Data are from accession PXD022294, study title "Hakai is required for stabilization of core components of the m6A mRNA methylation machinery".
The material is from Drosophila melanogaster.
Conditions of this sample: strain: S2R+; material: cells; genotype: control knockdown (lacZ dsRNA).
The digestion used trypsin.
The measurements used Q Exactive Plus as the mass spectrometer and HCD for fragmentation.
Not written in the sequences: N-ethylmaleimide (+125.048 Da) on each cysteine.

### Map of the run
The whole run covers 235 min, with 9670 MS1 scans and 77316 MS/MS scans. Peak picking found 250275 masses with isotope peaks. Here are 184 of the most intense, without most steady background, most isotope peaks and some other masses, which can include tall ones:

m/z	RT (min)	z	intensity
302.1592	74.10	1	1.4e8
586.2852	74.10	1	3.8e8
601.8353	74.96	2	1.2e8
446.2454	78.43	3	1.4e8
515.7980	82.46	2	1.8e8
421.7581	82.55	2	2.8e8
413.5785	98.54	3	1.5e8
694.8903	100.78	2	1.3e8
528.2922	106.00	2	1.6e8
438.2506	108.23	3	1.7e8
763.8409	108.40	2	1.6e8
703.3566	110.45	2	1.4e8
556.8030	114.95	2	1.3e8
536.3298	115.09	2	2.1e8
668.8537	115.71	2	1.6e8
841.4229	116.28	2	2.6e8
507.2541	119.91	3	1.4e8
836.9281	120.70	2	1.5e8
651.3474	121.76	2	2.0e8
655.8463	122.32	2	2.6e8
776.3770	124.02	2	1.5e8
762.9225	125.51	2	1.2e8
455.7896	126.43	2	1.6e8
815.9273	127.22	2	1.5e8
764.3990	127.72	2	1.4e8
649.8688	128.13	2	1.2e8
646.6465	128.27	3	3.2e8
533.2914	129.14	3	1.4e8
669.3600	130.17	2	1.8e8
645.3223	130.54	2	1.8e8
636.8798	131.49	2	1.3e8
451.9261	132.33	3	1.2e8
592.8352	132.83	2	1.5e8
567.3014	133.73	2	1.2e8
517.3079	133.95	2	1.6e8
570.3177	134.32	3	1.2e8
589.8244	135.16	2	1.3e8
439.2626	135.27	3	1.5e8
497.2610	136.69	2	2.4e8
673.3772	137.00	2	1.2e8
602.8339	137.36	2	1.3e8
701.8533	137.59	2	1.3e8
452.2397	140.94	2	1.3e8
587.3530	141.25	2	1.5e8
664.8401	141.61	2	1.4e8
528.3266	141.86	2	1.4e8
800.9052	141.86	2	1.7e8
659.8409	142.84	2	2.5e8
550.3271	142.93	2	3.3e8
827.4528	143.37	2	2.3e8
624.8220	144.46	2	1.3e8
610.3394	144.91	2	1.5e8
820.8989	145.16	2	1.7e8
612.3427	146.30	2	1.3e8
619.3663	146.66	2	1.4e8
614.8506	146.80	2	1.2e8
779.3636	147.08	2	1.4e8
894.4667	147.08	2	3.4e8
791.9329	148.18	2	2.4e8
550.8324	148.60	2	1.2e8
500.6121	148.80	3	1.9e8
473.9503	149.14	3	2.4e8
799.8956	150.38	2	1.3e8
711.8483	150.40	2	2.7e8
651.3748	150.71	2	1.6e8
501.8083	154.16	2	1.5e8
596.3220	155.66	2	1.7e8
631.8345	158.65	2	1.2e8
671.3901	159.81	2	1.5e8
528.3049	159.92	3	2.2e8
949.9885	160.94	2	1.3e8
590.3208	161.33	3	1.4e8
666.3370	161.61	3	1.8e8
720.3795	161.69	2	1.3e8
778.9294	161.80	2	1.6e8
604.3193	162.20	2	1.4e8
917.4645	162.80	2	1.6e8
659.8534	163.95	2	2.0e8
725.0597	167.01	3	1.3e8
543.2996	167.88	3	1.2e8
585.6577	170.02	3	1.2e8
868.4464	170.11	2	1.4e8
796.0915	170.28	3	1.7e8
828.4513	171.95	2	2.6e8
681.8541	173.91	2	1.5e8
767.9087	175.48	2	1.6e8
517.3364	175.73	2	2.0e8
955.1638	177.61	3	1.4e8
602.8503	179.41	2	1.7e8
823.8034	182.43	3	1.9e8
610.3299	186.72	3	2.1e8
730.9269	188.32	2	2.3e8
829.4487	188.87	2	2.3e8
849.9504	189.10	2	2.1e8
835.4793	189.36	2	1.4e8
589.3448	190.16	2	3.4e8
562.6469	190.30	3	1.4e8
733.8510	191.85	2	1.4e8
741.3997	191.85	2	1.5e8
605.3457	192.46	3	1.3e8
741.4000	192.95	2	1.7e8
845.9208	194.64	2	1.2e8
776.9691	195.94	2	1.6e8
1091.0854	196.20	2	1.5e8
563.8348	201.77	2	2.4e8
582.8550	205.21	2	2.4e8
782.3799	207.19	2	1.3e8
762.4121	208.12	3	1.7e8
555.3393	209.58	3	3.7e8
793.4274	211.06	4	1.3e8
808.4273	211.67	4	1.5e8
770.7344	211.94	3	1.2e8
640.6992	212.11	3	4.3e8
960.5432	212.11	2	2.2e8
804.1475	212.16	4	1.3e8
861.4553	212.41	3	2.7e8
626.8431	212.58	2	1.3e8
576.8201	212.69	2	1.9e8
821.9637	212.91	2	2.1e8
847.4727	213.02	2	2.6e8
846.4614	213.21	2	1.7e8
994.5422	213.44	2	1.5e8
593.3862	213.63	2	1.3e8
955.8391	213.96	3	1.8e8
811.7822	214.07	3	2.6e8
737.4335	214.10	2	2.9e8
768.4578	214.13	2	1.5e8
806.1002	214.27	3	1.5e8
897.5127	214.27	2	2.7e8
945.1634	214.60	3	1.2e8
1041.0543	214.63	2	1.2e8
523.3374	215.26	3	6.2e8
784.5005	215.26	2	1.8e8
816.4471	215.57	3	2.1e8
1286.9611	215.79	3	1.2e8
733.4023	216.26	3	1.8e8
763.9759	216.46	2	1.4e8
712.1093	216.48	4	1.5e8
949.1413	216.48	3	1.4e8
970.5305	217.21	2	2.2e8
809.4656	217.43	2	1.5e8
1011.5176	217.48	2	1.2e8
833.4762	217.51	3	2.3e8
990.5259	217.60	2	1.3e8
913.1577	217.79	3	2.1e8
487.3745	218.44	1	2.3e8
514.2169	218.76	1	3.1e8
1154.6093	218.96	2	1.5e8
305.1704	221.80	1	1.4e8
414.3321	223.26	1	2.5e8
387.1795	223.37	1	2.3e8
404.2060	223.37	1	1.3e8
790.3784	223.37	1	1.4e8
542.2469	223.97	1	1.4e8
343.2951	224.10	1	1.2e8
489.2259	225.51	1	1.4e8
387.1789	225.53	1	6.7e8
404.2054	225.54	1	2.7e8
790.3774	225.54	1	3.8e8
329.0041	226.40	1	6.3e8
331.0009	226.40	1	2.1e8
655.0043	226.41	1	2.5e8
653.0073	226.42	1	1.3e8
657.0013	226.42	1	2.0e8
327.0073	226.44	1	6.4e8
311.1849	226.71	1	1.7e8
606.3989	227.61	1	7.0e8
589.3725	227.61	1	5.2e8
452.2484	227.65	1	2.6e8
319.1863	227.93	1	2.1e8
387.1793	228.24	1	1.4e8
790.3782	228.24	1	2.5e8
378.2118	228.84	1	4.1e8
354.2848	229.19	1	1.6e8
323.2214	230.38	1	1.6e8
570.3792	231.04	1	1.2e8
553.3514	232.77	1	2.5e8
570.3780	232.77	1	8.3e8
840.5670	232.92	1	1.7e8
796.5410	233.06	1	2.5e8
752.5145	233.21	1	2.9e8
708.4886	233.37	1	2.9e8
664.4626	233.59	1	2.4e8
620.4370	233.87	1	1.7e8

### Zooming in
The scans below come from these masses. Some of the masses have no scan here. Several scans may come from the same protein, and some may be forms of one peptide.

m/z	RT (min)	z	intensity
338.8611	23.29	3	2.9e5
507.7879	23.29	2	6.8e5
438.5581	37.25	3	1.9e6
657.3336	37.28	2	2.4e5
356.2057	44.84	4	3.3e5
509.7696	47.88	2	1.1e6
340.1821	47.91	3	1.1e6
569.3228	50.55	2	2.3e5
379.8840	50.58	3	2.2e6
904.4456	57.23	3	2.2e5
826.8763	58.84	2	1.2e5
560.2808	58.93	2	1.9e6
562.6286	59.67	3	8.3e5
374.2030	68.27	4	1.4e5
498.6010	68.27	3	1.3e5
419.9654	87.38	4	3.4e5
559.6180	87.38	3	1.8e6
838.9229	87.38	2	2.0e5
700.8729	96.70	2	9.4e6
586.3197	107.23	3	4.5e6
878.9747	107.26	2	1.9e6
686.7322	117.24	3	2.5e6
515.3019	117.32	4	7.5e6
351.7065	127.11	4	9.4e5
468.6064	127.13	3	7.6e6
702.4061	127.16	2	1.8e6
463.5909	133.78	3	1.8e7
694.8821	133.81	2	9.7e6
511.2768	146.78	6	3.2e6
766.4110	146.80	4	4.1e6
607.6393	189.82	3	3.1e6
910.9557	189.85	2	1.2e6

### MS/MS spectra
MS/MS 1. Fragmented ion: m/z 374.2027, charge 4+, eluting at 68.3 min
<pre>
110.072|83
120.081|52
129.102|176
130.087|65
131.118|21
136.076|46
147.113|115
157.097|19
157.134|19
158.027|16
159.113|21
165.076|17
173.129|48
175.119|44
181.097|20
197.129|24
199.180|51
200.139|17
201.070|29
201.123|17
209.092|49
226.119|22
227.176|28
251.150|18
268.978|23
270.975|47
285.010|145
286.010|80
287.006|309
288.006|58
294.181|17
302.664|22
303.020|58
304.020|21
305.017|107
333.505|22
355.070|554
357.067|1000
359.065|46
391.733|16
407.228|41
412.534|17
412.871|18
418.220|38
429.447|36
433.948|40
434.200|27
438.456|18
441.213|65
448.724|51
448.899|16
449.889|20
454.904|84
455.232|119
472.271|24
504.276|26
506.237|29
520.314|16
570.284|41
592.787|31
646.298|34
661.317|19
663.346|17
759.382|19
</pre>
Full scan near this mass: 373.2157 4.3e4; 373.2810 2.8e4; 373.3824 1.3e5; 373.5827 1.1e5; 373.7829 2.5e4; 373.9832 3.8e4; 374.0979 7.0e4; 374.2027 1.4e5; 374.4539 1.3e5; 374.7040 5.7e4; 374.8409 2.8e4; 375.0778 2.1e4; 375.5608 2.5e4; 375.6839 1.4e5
Possible sequences:
1. IQLKDHIDRCK, 90%
Protein: non-specific serine/threonine protein kinase (msn, Q9W002)
Labelled peaks:
- 147.11: y1 +K
- 646.30: y4 +DRC
- 759.38: y5 +I
- 448.72: y6 2+ +H
- 506.24: y7 2+ +D
- 570.28: y8 2+ +K
- 418.22: y9 3+ +L
- 129.10: y1-H2O
- 130.09: y1-NH3
- 110.07: imm. H

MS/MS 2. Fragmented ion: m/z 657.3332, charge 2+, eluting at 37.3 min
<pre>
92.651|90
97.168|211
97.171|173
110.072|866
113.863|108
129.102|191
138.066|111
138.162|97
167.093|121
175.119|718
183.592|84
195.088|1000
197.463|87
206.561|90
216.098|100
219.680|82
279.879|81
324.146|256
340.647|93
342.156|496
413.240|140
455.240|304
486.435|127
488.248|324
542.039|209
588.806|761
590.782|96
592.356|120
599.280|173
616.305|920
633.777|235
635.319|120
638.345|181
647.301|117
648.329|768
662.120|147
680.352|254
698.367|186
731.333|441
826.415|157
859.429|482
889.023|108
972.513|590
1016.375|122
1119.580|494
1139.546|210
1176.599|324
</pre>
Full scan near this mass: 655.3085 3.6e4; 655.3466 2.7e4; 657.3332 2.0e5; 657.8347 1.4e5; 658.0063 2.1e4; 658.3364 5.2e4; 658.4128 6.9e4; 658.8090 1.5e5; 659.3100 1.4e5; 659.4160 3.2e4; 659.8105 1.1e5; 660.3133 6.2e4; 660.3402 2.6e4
Possible sequences:
1. HGFIKDQPTDR, 99%
Protein: non-specific serine/threonine protein kinase (msn, Q9W002)
Labelled peaks:
- 175.12: y1 +R
- 488.25: y4 +PTD
- 616.31: y5 +Q
- 731.33: y6 +D
- 859.43: y7 +K
- 972.51: y8 +I
- 1119.58: y9 +F
- 1176.60: y10 +G
- 588.81: y10 2+
- 195.09: b2 +HG
- 342.16: b3 +F
- 455.24: b4 +I
- 698.37: b6 +KD
- 826.42: b7 +Q
- 1139.55: b10 +PTD
- 599.28: y5-NH3
- 324.15: b3-H2O
- 680.35: b6-H2O
- 167.09: a2
- 648.33: p-H2O 2+
- 110.07: imm. H

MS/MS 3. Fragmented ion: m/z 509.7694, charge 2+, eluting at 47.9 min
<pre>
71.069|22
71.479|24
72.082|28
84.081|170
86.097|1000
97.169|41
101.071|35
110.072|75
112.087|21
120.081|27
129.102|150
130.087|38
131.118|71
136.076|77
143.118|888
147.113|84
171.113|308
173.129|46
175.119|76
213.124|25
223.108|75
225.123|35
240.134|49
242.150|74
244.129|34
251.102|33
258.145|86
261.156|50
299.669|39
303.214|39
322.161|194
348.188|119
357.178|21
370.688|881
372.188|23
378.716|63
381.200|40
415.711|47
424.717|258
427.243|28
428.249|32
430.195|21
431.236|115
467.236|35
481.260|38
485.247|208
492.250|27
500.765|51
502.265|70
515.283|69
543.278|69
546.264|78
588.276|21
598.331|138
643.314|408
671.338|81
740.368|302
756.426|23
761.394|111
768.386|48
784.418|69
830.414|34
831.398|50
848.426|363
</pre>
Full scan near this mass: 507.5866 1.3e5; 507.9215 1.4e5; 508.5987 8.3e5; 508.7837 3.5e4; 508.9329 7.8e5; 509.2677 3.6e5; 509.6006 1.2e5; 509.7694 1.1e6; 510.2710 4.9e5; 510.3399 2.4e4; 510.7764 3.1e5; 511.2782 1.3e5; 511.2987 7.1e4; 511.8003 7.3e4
Possible sequences:
1. GLSYLHSNK, 99%
Protein: non-specific serine/threonine protein kinase (msn, Q9W002)
Labelled peaks:
- 147.11: y1 +K
- 261.16: y2 +N
- 348.19: y3 +S
- 485.25: y4 +H
- 598.33: y5 +L
- 299.67: y5 2+
- 761.39: y6 +Y
- 381.20: y6 2+
- 848.43: y7 +S
- 424.72: y7 2+
- 481.26: y8 2+ +L
- 171.11: b2 +GL
- 258.15: b3 +S
- 129.10: y1-H2O
- 130.09: y1-NH3
- 244.13: y2-NH3
- 467.24: y4-H2O
- 830.41: y7-H2O
- 831.40: y7-NH3
- 415.71: y7-H2O 2+
- 240.13: b3-H2O
- 740.37: b7-H2O
- 370.69: b7-H2O 2+
- 143.12: a2
- 500.77: p-H2O 2+
- 223.11: internal-SY-CO
- 251.10: internal-SY
- 84.08: imm. K-NH3
- 86.10: imm. L/I
- 110.07: imm. H
- 136.08: imm. Y

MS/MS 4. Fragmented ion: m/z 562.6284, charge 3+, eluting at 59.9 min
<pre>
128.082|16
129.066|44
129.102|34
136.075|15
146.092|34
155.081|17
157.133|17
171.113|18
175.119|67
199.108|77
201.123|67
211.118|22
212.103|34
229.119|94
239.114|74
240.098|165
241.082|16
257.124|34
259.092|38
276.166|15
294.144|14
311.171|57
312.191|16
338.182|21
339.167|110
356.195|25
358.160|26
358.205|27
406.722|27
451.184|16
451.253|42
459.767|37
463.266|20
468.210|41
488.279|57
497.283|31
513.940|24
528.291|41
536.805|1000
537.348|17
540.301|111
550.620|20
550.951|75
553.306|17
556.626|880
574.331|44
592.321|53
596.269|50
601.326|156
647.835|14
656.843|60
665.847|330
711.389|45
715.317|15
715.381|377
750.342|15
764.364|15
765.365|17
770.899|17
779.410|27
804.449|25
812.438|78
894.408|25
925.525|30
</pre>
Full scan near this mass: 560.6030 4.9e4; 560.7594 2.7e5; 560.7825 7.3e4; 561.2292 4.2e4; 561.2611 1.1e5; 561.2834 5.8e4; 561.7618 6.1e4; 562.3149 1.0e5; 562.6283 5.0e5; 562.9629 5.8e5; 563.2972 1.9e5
Possible sequences:
1. QQVEEPGPPARPPQR, 99%
Protein: non-specific serine/threonine protein kinase (msn, Q9W002)
Labelled peaks:
- 175.12: y1 +R
- 497.28: y4 +PPQ
- 459.77: y8 2+
- 488.28: y9 2+ +G
- 536.81: y10 2+ +P
- 601.33: y11 2+ +E
- 665.85: y12 2+ +E
- 715.38: y13 2+ +V
- 779.41: y14 2+ +Q
- 257.12: b2 +QQ
- 356.20: b3 +V
- 804.45: y7-NH3
- 451.25: y8-NH3 2+
- 528.29: y10-NH3 2+
- 592.32: y11-H2O 2+
- 656.84: y12-H2O 2+
- 770.90: y14-NH3 2+
- 239.11: b2-H2O
- 240.10: b2-NH3
- 338.18: b3-H2O
- 339.17: b3-NH3
- 468.21: b4-NH3
- 596.27: b5-H2O
- 750.34: b7-H2O
- 556.63: p-H2O 3+
- 155.08: internal-PG
- 201.12: internal-VE-CO
- 229.12: internal-VE
- 241.08: internal-EE-H2O
- 259.09: internal-EE
- 358.16: internal-VEE

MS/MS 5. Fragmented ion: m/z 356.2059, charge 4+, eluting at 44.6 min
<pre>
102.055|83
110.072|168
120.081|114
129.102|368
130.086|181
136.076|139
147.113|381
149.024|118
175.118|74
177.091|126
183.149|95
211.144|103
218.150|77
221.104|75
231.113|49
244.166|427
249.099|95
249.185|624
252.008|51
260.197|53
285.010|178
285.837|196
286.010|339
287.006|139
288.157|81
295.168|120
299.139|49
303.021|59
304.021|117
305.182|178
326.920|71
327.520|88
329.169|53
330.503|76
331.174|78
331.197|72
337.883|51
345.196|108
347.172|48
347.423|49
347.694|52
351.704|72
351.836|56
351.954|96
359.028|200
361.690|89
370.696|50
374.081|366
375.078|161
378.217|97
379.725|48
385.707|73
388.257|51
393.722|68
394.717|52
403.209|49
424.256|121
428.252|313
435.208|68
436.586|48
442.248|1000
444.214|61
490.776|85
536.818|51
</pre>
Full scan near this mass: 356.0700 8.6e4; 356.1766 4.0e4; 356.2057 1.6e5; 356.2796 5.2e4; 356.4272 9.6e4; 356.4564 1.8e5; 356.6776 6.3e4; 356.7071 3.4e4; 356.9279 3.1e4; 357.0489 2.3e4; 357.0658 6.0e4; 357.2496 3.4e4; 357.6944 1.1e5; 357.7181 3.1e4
Possible sequences:
1. PPHANRPLPPTPK, 99%
Protein: non-specific serine/threonine protein kinase (msn, Q9W002)
Labelled peaks:
- 147.11: y1 +K
- 244.17: y2 +P
- 403.21: b4
- 385.71: b7 2+ +NRP
- 442.25: b8 2+ +L
- 295.17: b8 3+
- 490.78: b9 2+ +P
- 327.52: b9 3+
- 129.10: y1-H2O
- 130.09: y1-NH3
- 424.26: y4-H2O
- 536.82: y10-H2O 2+
- 351.70: p-H2O 4+
- 110.07: imm. H
- 351.95: p-H2O 4+ 13C

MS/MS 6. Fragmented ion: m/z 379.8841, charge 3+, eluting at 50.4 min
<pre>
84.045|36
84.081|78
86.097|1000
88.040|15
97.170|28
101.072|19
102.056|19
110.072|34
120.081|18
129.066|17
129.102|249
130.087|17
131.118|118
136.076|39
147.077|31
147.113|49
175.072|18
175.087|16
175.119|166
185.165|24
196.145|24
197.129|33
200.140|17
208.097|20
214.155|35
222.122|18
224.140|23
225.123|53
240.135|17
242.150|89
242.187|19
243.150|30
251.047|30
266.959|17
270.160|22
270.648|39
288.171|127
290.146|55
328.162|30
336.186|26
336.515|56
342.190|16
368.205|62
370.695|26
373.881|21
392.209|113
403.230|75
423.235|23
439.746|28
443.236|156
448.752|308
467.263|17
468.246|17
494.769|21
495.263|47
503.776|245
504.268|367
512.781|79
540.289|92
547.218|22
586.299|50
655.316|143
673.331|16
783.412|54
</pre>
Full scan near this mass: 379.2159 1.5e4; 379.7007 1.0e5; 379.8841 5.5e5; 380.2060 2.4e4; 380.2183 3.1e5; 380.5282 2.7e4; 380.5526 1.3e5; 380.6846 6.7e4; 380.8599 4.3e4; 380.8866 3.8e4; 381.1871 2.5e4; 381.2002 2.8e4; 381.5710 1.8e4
Compared with scan 1, the neutral mass is about 356.15 Da lighter. Moved by the same mass, divided by the ion's charge: scan 1's y4 to 290.15 (y2 here), y5 to 403.23 (y3 here), y6 2+ to 270.65 (y4 2+ here), y7 2+ to 328.16 (y5 2+ here), y8 2+ to 392.21 (y6 2+ here).
Possible sequences:
1. IQLKDHIDR, 99%
Protein: non-specific serine/threonine protein kinase (msn, Q9W002)
Labelled peaks:
- 175.12: y1 +R
- 290.15: y2 +D
- 403.23: y3 +I
- 540.29: y4 +H
- 270.65: y4 2+
- 655.32: y5 +D
- 328.16: y5 2+
- 783.41: y6 +K
- 392.21: y6 2+
- 448.75: y7 2+ +L
- 512.78: y8 2+ +Q
- 342.19: y8 3+
- 242.15: b2 +IQ
- 439.75: y7-H2O 2+
- 503.78: y8-H2O 2+
- 504.27: y8-NH3 2+
- 224.14: b2-H2O
- 225.12: b2-NH3
- 214.16: a2
- 373.88: p-H2O 3+
- 242.19: internal-LK
- 84.05: imm. Q-NH3
- 84.08: imm. K-NH3
- 86.10: imm. L/I
- 88.04: imm. D
- 101.07: imm. Q
- 110.07: imm. H

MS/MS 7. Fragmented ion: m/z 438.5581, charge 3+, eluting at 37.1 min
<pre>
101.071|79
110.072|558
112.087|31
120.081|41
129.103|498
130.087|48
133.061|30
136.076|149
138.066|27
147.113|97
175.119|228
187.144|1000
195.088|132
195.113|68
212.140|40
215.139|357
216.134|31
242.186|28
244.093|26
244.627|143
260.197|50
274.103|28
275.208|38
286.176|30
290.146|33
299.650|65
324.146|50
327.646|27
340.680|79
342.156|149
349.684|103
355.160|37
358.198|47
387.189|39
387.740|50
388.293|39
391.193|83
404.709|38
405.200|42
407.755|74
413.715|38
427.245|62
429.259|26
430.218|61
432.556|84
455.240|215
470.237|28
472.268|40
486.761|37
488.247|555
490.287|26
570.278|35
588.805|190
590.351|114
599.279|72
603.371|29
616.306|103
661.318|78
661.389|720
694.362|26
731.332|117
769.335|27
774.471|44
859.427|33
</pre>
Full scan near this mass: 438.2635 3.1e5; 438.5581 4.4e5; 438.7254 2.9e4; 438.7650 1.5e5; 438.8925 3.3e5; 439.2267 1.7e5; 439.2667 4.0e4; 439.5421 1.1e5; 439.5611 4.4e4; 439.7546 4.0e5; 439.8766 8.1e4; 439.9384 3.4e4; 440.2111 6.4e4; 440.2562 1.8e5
Same neutral mass as scan 2, at another charge and at about the same time. The peaks in common include scan 2's b3, b4, y1, y4, y5, y6, y7 and y10 2+.
Possible sequences:
1. HGFIKDQPTDR, 99%
Protein: non-specific serine/threonine protein kinase (msn, Q9W002)
Labelled peaks:
- 175.12: y1 +R
- 290.15: y2 +D
- 391.19: y3 +T
- 488.25: y4 +P
- 244.63: y4 2+
- 616.31: y5 +Q
- 731.33: y6 +D
- 859.43: y7 +K
- 430.22: y7 2+
- 486.76: y8 2+ +I
- 588.81: y10 2+ +GF
- 195.09: b2 +HG
- 342.16: b3 +F
- 455.24: b4 +I
- 349.68: b6 2+ +KD
- 413.72: b7 2+ +Q
- 570.28: b10 2+ +PTD
- 470.24: y4-H2O
- 599.28: y5-NH3
- 299.65: y5-H2O 2+
- 324.15: b3-H2O
- 340.68: b6-H2O 2+
- 404.71: b7-H2O 2+
- 405.20: b7-NH3 2+
- 427.25: a4
- 432.56: p-H2O 3+
- 242.19: internal-IK
- 244.09: internal-DQ
- 101.07: imm. Q
- 110.07: imm. H
- 112.09: imm. R-NH3
- 120.08: imm. F
Looks chimeric with: TLASDLKK (2+), giving y1 147.11, b2 215.14, y2 275.21, b3 286.18, y3 388.29, y5 590.35, y6 661.39, y7 774.47

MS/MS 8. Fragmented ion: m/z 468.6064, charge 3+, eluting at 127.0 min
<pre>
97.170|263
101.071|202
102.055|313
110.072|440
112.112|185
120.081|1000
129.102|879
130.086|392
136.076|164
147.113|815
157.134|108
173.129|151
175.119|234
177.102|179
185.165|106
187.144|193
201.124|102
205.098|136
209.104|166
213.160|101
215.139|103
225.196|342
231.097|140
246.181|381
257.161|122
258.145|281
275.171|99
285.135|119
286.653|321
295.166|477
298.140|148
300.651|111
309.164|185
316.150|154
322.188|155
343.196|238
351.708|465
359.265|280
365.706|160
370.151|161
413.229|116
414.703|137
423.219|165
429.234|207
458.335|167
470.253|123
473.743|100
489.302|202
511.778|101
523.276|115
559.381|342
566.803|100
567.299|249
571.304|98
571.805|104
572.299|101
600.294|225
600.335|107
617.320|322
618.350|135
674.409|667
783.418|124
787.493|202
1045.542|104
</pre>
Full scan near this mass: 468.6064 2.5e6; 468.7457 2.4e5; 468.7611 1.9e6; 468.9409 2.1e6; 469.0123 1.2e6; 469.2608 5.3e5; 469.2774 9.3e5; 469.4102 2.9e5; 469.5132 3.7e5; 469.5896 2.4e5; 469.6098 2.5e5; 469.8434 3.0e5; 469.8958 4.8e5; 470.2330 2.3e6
Possible sequences:
1. KFHGFIDTVLVK, 99%
Protein: non-specific serine/threonine protein kinase (msn, Q9W002)
Labelled peaks:
- 147.11: y1 +K
- 246.18: y2 +V
- 359.27: y3 +L
- 458.34: y4 +V
- 559.38: y5 +T
- 674.41: y6 +D
- 787.49: y7 +I
- 413.23: b3 +KFH
- 470.25: b4 +G
- 617.32: b5 +F
- 309.16: b5 2+
- 365.71: b6 2+ +I
- 423.22: b7 2+ +D
- 473.74: b8 2+ +T
- 1045.54: b9 +V
- 523.28: b9 2+
- 129.10: y1-H2O
- 130.09: y1-NH3
- 600.29: b5-NH3
- 300.65: b5-NH3 2+
- 414.70: b7-NH3 2+
- 571.30: b10-NH3 2+
- 173.13: internal-TV-CO
- 177.10: internal-GF-CO
- 185.17: internal-VL-CO
- 201.12: internal-TV
- 205.10: internal-GF
- 213.16: internal-VL
- 285.14: internal-FH
- 298.14: internal-DTV-H2O
- 316.15: internal-DTV
- 429.23: internal-IDTV
- 110.07: imm. H
- 120.08: imm. F
- 571.81: b10-NH3 2+ 13C

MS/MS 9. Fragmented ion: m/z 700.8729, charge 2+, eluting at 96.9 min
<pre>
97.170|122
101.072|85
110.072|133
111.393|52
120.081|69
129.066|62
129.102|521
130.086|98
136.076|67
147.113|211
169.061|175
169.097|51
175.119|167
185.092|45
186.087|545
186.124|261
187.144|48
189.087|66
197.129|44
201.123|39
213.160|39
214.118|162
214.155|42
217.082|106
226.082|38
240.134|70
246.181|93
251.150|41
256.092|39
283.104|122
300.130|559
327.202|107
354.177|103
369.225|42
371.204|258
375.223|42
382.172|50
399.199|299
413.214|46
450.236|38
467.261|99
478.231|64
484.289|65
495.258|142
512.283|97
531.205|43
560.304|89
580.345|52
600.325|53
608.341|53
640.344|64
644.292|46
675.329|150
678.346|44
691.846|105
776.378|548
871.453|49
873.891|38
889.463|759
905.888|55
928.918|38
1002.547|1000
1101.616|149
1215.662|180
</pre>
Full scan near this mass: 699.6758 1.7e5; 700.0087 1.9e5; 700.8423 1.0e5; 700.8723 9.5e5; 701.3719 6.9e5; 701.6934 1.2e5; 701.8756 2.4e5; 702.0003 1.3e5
Possible sequences:
1. GQNVLLTDNAEVK, 99%
Protein: non-specific serine/threonine protein kinase (msn, Q9W002)
Labelled peaks:
- 147.11: y1 +K
- 246.18: y2 +V
- 375.22: y3 +E
- 560.30: y5 +NA
- 675.33: y6 +D
- 776.38: y7 +T
- 889.46: y8 +L
- 1002.55: y9 +L
- 1101.62: y10 +V
- 1215.66: y11 +N
- 186.09: b2 +GQ
- 300.13: b3 +N
- 399.20: b4 +V
- 512.28: b5 +L
- 129.10: y1-H2O
- 130.09: y1-NH3
- 871.45: y8-H2O
- 169.06: b2-NH3
- 283.10: b3-NH3
- 382.17: b4-NH3
- 495.26: b5-NH3
- 371.20: a4
- 484.29: a5
- 186.12: internal-NV-CO
- 189.09: internal-TD-CO
- 213.16: internal-VL
- 214.12: internal-NV
- 217.08: internal-TD
- 327.20: internal-NVL
- 101.07: imm. Q

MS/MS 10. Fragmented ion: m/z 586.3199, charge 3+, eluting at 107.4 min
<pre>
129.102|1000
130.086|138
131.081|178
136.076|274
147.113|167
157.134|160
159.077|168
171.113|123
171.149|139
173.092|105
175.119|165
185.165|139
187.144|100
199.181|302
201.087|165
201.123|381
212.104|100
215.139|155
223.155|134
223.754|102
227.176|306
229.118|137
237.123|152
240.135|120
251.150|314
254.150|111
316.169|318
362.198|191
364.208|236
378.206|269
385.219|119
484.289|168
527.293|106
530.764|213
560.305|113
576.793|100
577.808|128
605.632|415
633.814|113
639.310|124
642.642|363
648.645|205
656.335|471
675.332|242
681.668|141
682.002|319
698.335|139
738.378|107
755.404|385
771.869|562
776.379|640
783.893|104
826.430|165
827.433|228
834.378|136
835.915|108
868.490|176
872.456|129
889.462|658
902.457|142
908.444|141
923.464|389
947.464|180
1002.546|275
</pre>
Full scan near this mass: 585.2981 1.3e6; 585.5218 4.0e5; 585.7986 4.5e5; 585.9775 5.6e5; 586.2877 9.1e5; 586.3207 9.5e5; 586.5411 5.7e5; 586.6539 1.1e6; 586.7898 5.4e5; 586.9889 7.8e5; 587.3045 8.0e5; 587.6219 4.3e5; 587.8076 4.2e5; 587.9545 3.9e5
Relative to scan 9, the neutral mass is about 356.21 Da heavier. The peaks in common include scan 9's y1, y5, y6, y7, y8 and y9. Shifted by that mass: scan 9's b3 to 656.34 (b6 here), b4 to 755.40 (b7 here), b5 to 868.49 (b8 here).
Possible sequences:
1. DIKGQNVLLTDNAEVK, 99%
Protein: non-specific serine/threonine protein kinase (msn, Q9W002)
Labelled peaks:
- 147.11: y1 +K
- 560.31: y5
- 675.33: y6 +D
- 776.38: y7 +T
- 889.46: y8 +L
- 1002.55: y9 +L
- 229.12: b2 +DI
- 656.34: b6
- 755.40: b7 +V
- 378.21: b7 2+
- 868.49: b8 +L
- 129.10: y1-H2O
- 130.09: y1-NH3
- 639.31: b6-NH3
- 738.38: b7-NH3
- 201.12: a2

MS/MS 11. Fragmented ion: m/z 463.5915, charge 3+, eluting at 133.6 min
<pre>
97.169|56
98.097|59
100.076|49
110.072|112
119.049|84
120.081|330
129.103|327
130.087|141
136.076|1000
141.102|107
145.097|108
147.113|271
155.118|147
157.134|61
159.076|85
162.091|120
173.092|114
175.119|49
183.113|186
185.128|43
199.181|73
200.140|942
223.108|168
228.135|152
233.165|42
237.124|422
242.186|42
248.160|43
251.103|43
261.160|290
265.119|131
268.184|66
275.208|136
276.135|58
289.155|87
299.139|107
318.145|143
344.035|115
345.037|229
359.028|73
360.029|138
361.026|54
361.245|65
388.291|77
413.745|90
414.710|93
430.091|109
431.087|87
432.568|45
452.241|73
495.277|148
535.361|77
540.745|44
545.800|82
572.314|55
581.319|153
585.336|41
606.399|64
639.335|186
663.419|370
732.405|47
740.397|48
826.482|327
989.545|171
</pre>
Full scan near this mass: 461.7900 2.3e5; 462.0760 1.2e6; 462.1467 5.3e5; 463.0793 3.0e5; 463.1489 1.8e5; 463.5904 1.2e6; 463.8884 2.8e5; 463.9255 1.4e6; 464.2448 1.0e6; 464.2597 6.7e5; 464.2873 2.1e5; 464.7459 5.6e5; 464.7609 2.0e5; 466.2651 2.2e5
Possible sequences:
1. NIATYYGAFIKK, 99%
Protein: non-specific serine/threonine protein kinase (msn, Q9W002)
Labelled peaks:
- 147.11: y1 +K
- 275.21: y2 +K
- 388.29: y3 +I
- 535.36: y4 +F
- 268.18: y4 2+
- 606.40: y5 +A
- 663.42: y6 +G
- 826.48: y7 +Y
- 413.75: y7 2+
- 989.55: y8 +Y
- 495.28: y8 2+
- 545.80: y9 2+ +T
- 581.32: y10 2+ +A
- 228.14: b2 +NI
- 129.10: y1-H2O
- 130.09: y1-NH3
- 572.31: y10-H2O 2+
- 200.14: a2
- 145.10: internal-AT-CO
- 157.13: internal-IA-CO
- 173.09: internal-AT
- 185.13: internal-IA
- 233.17: internal-FI-CO
- 237.12: internal-TY-CO
- 242.19: internal-IK
- 261.16: internal-FI
- 265.12: internal-TY
- 276.14: internal-GAF
- 120.08: imm. F
- 136.08: imm. Y

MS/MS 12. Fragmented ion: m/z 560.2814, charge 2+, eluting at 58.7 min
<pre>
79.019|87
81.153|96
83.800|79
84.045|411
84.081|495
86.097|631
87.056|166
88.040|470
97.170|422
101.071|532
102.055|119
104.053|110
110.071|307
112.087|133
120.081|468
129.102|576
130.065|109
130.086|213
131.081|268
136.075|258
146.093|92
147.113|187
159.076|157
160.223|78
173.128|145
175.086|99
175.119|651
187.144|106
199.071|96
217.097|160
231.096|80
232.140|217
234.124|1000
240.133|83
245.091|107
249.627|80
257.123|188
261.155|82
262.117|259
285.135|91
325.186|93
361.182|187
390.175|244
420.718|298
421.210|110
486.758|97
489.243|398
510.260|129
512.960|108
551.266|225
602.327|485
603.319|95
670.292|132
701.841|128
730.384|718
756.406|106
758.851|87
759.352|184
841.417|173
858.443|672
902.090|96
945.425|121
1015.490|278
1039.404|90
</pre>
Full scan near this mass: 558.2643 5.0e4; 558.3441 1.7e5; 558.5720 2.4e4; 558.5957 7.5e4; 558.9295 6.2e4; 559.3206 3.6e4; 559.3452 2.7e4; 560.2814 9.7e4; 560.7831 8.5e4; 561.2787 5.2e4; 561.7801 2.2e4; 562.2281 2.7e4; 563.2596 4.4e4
Possible sequences:
1. NFQQIQEGR, 99%
Protein: non-specific serine/threonine protein kinase (msn, Q9W002)
Labelled peaks:
- 175.12: y1 +R
- 232.14: y2 +G
- 361.18: y3 +E
- 489.24: y4 +Q
- 602.33: y5 +I
- 730.38: y6 +Q
- 858.44: y7 +Q
- 262.12: b2 +NF
- 390.18: b3 +Q
- 841.42: y7-NH3
- 420.72: y7-H2O 2+
- 421.21: y7-NH3 2+
- 245.09: b2-NH3
- 87.06: a1
- 234.12: a2
- 551.27: p-H2O 2+
- 257.12: internal-QQ
- 84.05: imm. E-H2O
- 86.10: imm. L/I
- 101.07: imm. Q
- 102.06: imm. E
- 112.09: imm. R-NH3
- 120.08: imm. F

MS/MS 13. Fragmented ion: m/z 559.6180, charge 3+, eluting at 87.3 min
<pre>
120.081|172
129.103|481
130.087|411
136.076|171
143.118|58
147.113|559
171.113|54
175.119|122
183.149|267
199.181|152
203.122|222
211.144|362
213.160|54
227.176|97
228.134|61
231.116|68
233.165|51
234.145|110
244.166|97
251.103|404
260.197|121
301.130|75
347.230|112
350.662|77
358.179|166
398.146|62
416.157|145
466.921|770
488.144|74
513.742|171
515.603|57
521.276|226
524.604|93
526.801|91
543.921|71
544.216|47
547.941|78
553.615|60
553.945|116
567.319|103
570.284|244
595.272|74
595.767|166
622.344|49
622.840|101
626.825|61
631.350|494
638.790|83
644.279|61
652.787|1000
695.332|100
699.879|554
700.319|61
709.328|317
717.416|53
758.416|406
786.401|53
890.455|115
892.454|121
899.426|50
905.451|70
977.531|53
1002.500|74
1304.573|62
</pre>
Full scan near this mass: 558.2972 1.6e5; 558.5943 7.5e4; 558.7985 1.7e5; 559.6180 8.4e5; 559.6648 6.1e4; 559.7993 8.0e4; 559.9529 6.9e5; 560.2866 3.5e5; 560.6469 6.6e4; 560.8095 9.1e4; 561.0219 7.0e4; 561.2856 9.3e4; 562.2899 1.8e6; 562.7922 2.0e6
Possible sequences:
1. DYHQRPYTENLLK, 99%
Protein: non-specific serine/threonine protein kinase (msn, Q9W002)
Labelled peaks:
- 147.11: y1 +K
- 260.20: y2 +L
- 244.17: y4 2+ +NL
- 717.42: y6 +TE
- 977.53: y8 +PY
- 567.32: y9 2+ +R
- 631.35: y10 2+ +Q
- 699.88: y11 2+ +H
- 466.92: y11 3+
- 521.28: y12 3+ +Y
- 416.16: b3 +DYH
- 544.22: b4 +Q
- 700.32: b5 +R
- 350.66: b5 2+
- 595.77: b9 2+
- 1304.57: b10 +N
- 652.79: b10 2+
- 709.33: b11 2+ +L
- 129.10: y1-H2O
- 130.09: y1-NH3
- 622.34: y10-H2O 2+
- 622.84: y10-NH3 2+
- 398.15: b3-H2O
- 644.28: b10-NH3 2+
- 251.10: a2
- 553.62: p-H2O 3+
- 553.95: p-NH3 3+
- 199.18: internal-LL-CO
- 227.18: internal-LL
- 228.13: internal-NL
- 301.13: internal-YH
- 136.08: imm. Y

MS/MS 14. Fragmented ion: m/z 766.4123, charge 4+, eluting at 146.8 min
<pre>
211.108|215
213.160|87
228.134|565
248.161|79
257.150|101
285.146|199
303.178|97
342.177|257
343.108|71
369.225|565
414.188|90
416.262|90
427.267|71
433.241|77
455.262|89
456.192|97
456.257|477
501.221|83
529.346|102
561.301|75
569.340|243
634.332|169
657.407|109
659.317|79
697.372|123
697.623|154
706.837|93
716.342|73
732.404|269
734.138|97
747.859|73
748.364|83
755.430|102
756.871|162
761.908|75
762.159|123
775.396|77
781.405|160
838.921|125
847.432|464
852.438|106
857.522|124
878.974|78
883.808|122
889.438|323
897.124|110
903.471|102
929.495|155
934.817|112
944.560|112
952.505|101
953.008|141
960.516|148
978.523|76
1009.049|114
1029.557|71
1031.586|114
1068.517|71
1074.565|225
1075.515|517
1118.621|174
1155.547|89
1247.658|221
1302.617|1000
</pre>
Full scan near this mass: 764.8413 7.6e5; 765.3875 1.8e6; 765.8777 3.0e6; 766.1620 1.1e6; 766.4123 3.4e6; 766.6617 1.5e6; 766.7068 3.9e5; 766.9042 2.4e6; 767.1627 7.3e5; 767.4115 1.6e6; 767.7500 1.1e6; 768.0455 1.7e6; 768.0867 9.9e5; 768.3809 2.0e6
Possible sequences:
1. KFHGFIDTVLVKDYHQRPYTENLLK as its M+1 isotope, 75%
2. another sequence or form, 25%
Protein: non-specific serine/threonine protein kinase (msn, Q9W002), if the peptide is right
Labelled peaks:
- 781.41: y12 2+
- 838.92: y13 2+ +D
- 952.51: y15 2+ +VK
- 1009.05: y16 2+ +L
- 883.81: y22 3+
- 929.50: y23 3+ +H
- 697.37: y23 4+
- 978.52: y24 3+ +F
- 734.14: y24 4+
- 897.12: b22 3+
- 934.82: b23 3+ +L
- 761.91: p-NH3 4+
- 697.62: y23 4+ 13C
- 762.16: p-NH3 4+ 13C
- 953.01: y15 2+ 13C

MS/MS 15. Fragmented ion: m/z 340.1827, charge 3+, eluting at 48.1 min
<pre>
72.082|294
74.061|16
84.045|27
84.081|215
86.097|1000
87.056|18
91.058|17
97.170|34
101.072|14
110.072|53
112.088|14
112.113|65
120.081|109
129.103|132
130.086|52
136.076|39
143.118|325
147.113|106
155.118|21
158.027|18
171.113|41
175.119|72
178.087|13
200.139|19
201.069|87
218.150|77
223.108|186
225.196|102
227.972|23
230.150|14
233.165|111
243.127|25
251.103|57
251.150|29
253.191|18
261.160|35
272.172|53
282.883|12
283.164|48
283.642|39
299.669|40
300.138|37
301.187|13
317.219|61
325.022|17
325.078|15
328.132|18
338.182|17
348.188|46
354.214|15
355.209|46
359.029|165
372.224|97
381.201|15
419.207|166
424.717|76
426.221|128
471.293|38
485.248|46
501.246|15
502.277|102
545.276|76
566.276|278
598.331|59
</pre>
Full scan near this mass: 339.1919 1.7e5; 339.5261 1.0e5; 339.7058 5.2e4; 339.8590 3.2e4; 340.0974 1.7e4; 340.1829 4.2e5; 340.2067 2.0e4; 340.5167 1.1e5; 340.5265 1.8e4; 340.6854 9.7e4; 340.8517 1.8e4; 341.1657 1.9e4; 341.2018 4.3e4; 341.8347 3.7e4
Same neutral mass as scan 3, in a different charge state and at about the same time. Recurring here: scan 3's b2, y1, y3, y4, y5, y5 2+, y6 2+ and y7 2+.
Possible sequences:
1. GLSYLHSNK, 99%
Protein: non-specific serine/threonine protein kinase (msn, Q9W002)
Labelled peaks:
- 147.11: y1 +K
- 74.06: y1 2+
- 348.19: y3 +SN
- 485.25: y4 +H
- 243.13: y4 2+
- 598.33: y5 +L
- 299.67: y5 2+
- 381.20: y6 2+ +Y
- 424.72: y7 2+ +S
- 171.11: b2 +GL
- 129.10: y1-H2O
- 130.09: y1-NH3
- 143.12: a2
- 230.15: a3
- 338.18: internal-LHS
- 501.25: internal-SYLH
- 84.08: imm. K-NH3
- 86.10: imm. L/I
- 87.06: imm. N
- 110.07: imm. H
- 136.08: imm. Y

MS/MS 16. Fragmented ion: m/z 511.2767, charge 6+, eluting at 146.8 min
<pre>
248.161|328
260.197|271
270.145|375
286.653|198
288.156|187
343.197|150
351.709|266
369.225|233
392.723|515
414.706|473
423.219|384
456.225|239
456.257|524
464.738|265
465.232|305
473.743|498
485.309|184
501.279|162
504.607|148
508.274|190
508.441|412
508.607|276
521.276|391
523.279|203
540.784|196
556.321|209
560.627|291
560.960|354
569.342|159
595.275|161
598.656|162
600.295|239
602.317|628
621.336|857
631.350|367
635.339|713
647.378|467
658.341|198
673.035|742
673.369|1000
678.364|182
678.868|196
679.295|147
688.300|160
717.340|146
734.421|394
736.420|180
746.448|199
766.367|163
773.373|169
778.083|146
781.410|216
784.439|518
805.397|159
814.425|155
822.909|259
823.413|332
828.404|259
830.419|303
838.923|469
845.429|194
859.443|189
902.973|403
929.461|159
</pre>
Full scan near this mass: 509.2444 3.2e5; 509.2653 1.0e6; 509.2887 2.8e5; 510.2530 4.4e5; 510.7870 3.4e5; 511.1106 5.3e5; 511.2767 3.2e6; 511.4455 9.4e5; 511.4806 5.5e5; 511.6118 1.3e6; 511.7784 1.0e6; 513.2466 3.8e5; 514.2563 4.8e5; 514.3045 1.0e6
Possible sequences:
1. KFHGFIDTVLVKDYHQRPYTENLLK as its M+1 isotope, 90%
Protein: non-specific serine/threonine protein kinase (msn, Q9W002)
Labelled peaks:
- 260.20: y2 +LK
- 631.35: y10 2+
- 781.41: y12 2+ +YH
- 521.28: y12 3+
- 838.92: y13 2+ +D
- 902.97: y14 2+ +K
- 602.32: y14 3+
- 635.34: y15 3+ +V
- 673.04: y16 3+ +L
- 778.08: y19 3+ +DTV
- 845.43: b7
- 423.22: b7 2+
- 473.74: b8 2+ +T
- 523.28: b9 2+ +V
- 600.30: b5-NH3
- 828.40: b7-NH3
- 414.71: b7-NH3 2+
- 929.46: b8-NH3
- 464.74: b8-H2O 2+
- 465.23: b8-NH3 2+
- 508.27: p-NH3 6+
- 343.20: internal-VKD
- 508.44: p-NH3 6+ 13C
- 508.61: p-NH3 6+ 13C2
- 673.37: y16 3+ 13C

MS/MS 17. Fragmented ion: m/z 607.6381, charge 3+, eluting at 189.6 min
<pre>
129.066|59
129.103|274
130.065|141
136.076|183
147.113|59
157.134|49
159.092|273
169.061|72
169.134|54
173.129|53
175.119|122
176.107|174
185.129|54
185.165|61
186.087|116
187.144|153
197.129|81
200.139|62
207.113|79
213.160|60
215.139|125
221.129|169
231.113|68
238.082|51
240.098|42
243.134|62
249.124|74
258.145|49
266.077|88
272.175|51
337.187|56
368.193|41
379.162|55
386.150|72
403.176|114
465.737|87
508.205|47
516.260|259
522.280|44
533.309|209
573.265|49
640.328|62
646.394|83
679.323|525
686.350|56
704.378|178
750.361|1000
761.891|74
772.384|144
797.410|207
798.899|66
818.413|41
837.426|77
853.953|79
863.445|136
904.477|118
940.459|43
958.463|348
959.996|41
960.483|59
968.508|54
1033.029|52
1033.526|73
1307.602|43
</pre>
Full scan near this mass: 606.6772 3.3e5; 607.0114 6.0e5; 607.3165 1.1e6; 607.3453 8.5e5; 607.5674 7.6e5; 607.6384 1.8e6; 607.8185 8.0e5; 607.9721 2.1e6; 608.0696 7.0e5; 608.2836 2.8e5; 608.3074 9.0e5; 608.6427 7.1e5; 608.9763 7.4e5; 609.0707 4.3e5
Possible sequences:
1. GQSLKEEWIAYICR, 99%
Protein: non-specific serine/threonine protein kinase (msn, Q9W002)
Labelled peaks:
- 175.12: y1 +R
- 403.18: y2 +C
- 516.26: y3 +I
- 679.32: y4 +Y
- 750.36: y5 +A
- 863.45: y6 +I
- 1307.60: y9 +EEW
- 818.41: y12 2+ +SLK
- 186.09: b2 +GQ
- 772.38: b7
- 958.46: b8 +W
- 386.15: y2-NH3
- 169.06: b2-NH3
- 368.19: b4-H2O
- 940.46: b8-H2O
- 157.13: internal-IA-CO
- 185.13: internal-IA
- 258.15: internal-KE
- 573.27: internal-KEEW
- 136.08: imm. Y
- 159.09: imm. W

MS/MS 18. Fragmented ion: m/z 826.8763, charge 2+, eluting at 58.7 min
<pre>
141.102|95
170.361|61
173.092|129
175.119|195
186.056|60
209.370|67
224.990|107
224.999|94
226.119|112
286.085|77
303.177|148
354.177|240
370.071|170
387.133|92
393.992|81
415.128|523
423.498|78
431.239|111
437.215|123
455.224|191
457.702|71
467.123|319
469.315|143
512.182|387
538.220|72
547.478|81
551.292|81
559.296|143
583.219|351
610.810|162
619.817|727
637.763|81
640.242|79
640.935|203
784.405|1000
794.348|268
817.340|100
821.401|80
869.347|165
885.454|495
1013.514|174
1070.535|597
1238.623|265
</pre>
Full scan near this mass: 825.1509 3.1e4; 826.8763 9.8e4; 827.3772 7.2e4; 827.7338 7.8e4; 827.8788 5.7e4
Possible sequences:
1. CGEPAGQTPQQQQR, 99%
Protein: non-specific serine/threonine protein kinase (msn, Q9W002)
Labelled peaks:
- 175.12: y1 +R
- 303.18: y2 +Q
- 431.24: y3 +Q
- 559.30: y4 +Q
- 784.41: y6 +PQ
- 885.45: y7 +T
- 1013.51: y8 +Q
- 1070.54: y9 +G
- 1238.62: y11 +PA
- 619.82: y11 2+
- 286.09: b2 +CG
- 415.13: b3 +E
- 512.18: b4 +P
- 583.22: b5 +A
- 640.24: b6 +G
- 869.35: b8 +QT
- 610.81: y11-H2O 2+
- 387.13: a3
- 226.12: internal-PQ
- 354.18: internal-PQQ
- 455.22: internal-QTPQ

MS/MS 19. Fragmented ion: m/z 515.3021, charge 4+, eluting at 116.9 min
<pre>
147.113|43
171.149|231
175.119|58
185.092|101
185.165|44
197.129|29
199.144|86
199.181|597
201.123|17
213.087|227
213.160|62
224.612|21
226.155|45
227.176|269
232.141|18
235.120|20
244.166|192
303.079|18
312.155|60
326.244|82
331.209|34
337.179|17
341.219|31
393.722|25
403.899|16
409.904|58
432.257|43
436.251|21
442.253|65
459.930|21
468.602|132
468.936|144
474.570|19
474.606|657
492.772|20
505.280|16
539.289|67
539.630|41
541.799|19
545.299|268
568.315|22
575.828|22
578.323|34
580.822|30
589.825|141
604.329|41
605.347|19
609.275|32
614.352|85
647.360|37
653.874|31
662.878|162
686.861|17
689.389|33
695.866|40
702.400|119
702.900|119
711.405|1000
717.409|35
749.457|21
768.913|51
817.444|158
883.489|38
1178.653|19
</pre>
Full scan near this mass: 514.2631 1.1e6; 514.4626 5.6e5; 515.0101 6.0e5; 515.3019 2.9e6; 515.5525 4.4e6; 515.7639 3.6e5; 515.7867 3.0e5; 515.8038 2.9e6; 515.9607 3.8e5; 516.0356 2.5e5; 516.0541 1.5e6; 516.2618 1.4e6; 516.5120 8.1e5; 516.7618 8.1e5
Possible sequences:
1. LIVVPDPPHANRPLPPTPK, 99%
Protein: non-specific serine/threonine protein kinase (msn, Q9W002)
Labelled peaks:
- 147.11: y1 +K
- 244.17: y2 +P
- 749.46: y7
- 614.35: y11 2+
- 409.90: y11 3+
- 662.88: y12 2+ +P
- 442.25: y12 3+
- 711.41: y13 2+ +P
- 474.61: y13 3+
- 768.91: y14 2+ +D
- 817.44: y15 2+ +P
- 545.30: y15 3+
- 578.32: y16 3+ +V
- 227.18: b2 +LI
- 326.24: b3 +V
- 226.16: y2-H2O
- 605.35: y11-H2O 2+
- 653.87: y12-H2O 2+
- 702.40: y13-H2O 2+
- 568.32: b11-H2O 2+
- 199.18: a2
- 171.15: internal-VV-CO
- 185.09: internal-PD-CO
- 185.17: internal-IV-CO
- 197.13: internal-VP
- 199.14: internal-VV
- 213.09: internal-PD
- 213.16: internal-IV
- 235.12: internal-PH
- 312.16: internal-VPD
- 702.90: y13-H2O 2+ 13C

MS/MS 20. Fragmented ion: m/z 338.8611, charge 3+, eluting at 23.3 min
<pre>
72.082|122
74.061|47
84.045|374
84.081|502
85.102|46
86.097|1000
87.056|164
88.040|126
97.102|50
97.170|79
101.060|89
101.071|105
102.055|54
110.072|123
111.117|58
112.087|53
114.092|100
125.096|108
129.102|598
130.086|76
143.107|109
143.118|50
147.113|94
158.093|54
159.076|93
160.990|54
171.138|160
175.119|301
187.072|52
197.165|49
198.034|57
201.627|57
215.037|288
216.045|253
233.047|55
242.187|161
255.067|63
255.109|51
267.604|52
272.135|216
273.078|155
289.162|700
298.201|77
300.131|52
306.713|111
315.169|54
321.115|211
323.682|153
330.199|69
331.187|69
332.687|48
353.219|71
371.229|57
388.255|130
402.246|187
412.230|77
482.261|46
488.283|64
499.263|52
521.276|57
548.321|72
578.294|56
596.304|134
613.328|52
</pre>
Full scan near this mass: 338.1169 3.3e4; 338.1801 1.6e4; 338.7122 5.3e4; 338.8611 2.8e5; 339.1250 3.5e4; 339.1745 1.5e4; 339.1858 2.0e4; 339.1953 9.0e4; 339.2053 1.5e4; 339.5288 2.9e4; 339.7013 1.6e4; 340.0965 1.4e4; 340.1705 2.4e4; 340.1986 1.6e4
Possible sequences:
1. KLEQNINR, 99%
Protein: non-specific serine/threonine protein kinase (msn, Q9W002)
Labelled peaks:
- 175.12: y1 +R
- 289.16: y2 +N
- 402.25: y3 +I
- 201.63: y3 2+
- 242.19: b2 +KL
- 371.23: b3 +E
- 613.33: b5 +QN
- 158.09: y1-NH3
- 272.14: y2-NH3
- 499.26: y4-NH3
- 353.22: b3-H2O
- 482.26: b4-NH3
- 596.30: b5-NH3
- 84.05: imm. E-H2O
- 84.08: imm. K-NH3
- 86.10: imm. L/I
- 87.06: imm. N
- 101.07: imm. Q
- 102.06: imm. E
- 112.09: imm. R-NH3

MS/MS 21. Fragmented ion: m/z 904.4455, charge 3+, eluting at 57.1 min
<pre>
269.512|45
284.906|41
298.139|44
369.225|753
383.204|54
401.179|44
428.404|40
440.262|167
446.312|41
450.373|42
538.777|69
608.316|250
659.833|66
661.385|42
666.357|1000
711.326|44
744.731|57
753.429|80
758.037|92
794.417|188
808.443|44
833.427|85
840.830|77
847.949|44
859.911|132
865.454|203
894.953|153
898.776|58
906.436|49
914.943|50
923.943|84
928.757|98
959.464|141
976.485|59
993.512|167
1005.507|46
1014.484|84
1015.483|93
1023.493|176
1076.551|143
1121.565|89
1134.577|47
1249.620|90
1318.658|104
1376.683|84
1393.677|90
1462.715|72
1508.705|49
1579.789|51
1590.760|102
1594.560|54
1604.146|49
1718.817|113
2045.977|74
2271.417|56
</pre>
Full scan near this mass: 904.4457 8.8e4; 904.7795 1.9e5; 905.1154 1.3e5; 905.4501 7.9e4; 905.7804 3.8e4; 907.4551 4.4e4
Possible sequences:
1. RPEPQPQTAAGGQGSQQQAQPEAPPR, 99%
Protein: non-specific serine/threonine protein kinase (msn, Q9W002)
Labelled peaks:
- 369.23: y3 +PPR
- 440.26: y4 +A
- 666.36: y6 +PE
- 794.42: y7 +Q
- 865.45: y8 +A
- 993.51: y9 +Q
- 1121.57: y10 +Q
- 1249.62: y11 +Q
- 1393.68: y13 +GS
- 383.20: b3 +RPE
- 608.32: b5 +PQ
- 833.43: b7 +PQ
- 1005.51: b9 +TA
- 1076.55: b10 +A
- 538.78: b10 2+
- 1318.66: b13 +GGQ
- 659.83: b13 2+
- 1462.72: b15 +GS
- 1590.76: b16 +Q
- 1718.82: b17 +Q
- 859.91: b17 2+
- 923.94: b18 2+ +Q
- 959.46: b19 2+ +A
- 2045.98: b20 +Q
- 1023.49: b20 2+
- 976.49: y9-NH3
- 914.94: b18-H2O 2+
- 1014.48: b20-H2O 2+
- 898.78: p-NH3 3+
- 298.14: internal-PEA
- 401.18: internal-QGSQ

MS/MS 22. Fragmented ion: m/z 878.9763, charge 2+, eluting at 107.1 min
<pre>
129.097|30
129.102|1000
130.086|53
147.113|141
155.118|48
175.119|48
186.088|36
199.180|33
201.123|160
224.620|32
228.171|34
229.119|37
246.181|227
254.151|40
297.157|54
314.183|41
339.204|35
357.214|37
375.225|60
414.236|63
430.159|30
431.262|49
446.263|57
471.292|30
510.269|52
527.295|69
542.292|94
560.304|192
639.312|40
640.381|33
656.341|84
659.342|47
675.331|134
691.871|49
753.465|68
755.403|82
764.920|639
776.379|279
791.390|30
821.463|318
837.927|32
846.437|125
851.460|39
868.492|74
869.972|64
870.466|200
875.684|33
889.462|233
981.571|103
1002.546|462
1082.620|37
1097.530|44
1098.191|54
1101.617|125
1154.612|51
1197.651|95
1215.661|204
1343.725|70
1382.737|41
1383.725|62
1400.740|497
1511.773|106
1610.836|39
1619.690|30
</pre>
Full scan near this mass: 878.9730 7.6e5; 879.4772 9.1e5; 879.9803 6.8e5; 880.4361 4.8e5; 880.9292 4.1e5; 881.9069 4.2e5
The same neutral mass as scan 10, in a different charge state and at about the same time. Recurring here: that scan's b7, b8, y1, y5, y6, y7, y8 and y9.
Possible sequences:
1. DIKGQNVLLTDNAEVK, 99%
Protein: non-specific serine/threonine protein kinase (msn, Q9W002)
Labelled peaks:
- 147.11: y1 +K
- 246.18: y2 +V
- 375.23: y3 +E
- 446.26: y4 +A
- 560.30: y5 +N
- 675.33: y6 +D
- 776.38: y7 +T
- 889.46: y8 +L
- 1002.55: y9 +L
- 1101.62: y10 +V
- 1215.66: y11 +N
- 1343.73: y12 +Q
- 1400.74: y13 +G
- 764.92: y14 2+ +K
- 821.46: y15 2+ +I
- 229.12: b2 +DI
- 357.21: b3 +K
- 414.24: b4 +G
- 542.29: b5 +Q
- 656.34: b6 +N
- 755.40: b7 +V
- 868.49: b8 +L
- 981.57: b9 +L
- 1082.62: b10 +T
- 1197.65: b11 +D
- 1382.74: b13 +NA
- 691.87: b13 2+
- 1511.77: b14 +E
- 1610.84: b15 +V
- 129.10: y1-H2O
- 130.09: y1-NH3
- 228.17: y2-H2O
- 1383.73: y13-NH3
- 339.20: b3-H2O
- 639.31: b6-NH3
- 851.46: b8-NH3
- 201.12: a2
- 869.97: p-H2O 2+
- 870.47: p-NH3 2+
- 186.09: internal-GQ
- 314.18: internal-KGQ
- 430.16: internal-DNAE

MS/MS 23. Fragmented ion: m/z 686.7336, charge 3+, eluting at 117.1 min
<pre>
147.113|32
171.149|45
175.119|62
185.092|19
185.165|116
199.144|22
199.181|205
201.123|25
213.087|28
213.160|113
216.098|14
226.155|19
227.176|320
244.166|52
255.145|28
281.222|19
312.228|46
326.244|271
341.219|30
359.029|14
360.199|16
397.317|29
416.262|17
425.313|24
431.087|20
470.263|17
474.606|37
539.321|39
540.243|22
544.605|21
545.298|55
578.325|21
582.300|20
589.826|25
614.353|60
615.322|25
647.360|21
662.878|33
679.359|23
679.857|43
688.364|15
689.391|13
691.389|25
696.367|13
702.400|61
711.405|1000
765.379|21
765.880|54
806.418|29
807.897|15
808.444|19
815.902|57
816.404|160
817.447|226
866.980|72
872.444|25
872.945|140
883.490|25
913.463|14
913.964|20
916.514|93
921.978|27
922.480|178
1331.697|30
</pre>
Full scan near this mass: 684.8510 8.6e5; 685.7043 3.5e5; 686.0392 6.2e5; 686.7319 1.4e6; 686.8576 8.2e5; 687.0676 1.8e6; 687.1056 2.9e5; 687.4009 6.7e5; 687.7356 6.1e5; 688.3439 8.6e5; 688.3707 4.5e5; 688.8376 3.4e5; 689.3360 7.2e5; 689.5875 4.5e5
Same neutral mass as scan 19, at another charge and at about the same time. Shared peaks include that scan's b3, y1, y2, y11 2+, y12 2+, y13 2+, y15 2+ and y16 3+.
Possible sequences:
1. LIVVPDPPHANRPLPPTPK, 98%
Protein: non-specific serine/threonine protein kinase (msn, Q9W002)
Labelled peaks:
- 147.11: y1 +K
- 244.17: y2 +P
- 539.32: y5 +PPT
- 614.35: y11 2+
- 662.88: y12 2+ +P
- 711.41: y13 2+ +P
- 817.45: y15 2+ +PD
- 866.98: y16 2+ +V
- 578.33: y16 3+
- 916.51: y17 2+ +V
- 227.18: b2 +LI
- 326.24: b3 +V
- 425.31: b4 +V
- 226.16: y2-H2O
- 702.40: y13-H2O 2+
- 808.44: y15-H2O 2+
- 199.18: a2
- 397.32: a4
- 171.15: internal-VV-CO
- 185.09: internal-PD-CO
- 185.17: internal-IV-CO
- 199.14: internal-VV
- 213.09: internal-PD
- 213.16: internal-IV
- 312.23: internal-IVV

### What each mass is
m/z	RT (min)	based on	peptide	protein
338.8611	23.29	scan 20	KLEQNINR	msn
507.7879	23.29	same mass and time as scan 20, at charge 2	KLEQNINR	msn
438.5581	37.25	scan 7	HGFIKDQPTDR	msn
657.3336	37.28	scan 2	HGFIKDQPTDR	msn
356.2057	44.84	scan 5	PPHANRPLPPTPK	msn
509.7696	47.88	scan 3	GLSYLHSNK	msn
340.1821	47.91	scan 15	GLSYLHSNK	msn
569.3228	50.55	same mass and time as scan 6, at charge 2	IQLKDHIDR	msn
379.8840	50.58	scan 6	IQLKDHIDR	msn
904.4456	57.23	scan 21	RPEPQPQTAAGGQGSQQQAQPEAPPR	msn
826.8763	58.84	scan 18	CGEPAGQTPQQQQR	msn
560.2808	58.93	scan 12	NFQQIQEGR	msn
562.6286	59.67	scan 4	QQVEEPGPPARPPQR	msn
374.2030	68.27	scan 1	IQLKDHIDRCK	msn
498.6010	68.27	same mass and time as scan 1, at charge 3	IQLKDHIDRCK	msn
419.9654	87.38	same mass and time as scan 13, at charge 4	DYHQRPYTENLLK	msn
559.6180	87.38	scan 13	DYHQRPYTENLLK	msn
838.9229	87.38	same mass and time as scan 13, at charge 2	DYHQRPYTENLLK	msn
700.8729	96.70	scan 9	GQNVLLTDNAEVK	msn
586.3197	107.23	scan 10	DIKGQNVLLTDNAEVK	msn
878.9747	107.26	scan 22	DIKGQNVLLTDNAEVK	msn
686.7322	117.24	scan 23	LIVVPDPPHANRPLPPTPK	msn
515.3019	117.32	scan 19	LIVVPDPPHANRPLPPTPK	msn
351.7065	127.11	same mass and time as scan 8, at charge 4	KFHGFIDTVLVK	msn
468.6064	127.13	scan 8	KFHGFIDTVLVK	msn
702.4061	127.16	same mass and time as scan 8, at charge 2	KFHGFIDTVLVK	msn
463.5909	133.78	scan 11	NIATYYGAFIKK	msn
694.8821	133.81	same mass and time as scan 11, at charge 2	NIATYYGAFIKK	msn
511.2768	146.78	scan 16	KFHGFIDTVLVKDYHQRPYTENLLK as its M+1 isotope	msn
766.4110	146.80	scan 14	KFHGFIDTVLVKDYHQRPYTENLLK as its M+1 isotope (uncertain)	msn, if the peptide is right
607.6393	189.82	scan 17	GQSLKEEWIAYICR	msn
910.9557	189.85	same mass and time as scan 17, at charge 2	GQSLKEEWIAYICR	msn

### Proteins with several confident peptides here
- Scans 1, 2, 3, 4, 5, 6, 7, 8, 9, 10, 11, 12, 13, 15, 16, 17, 18, 19, 20, 21, 22 and 23: 18 peptides of non-specific serine/threonine protein kinase (msn, Q9W002). These scans cover residues 88-99, 129-142, 147-155, 160-175, 268-303, 307-317, 361-369, 446-493, 507-532 and 657-664 of its 1504 residues. Scan 14 may belong here too.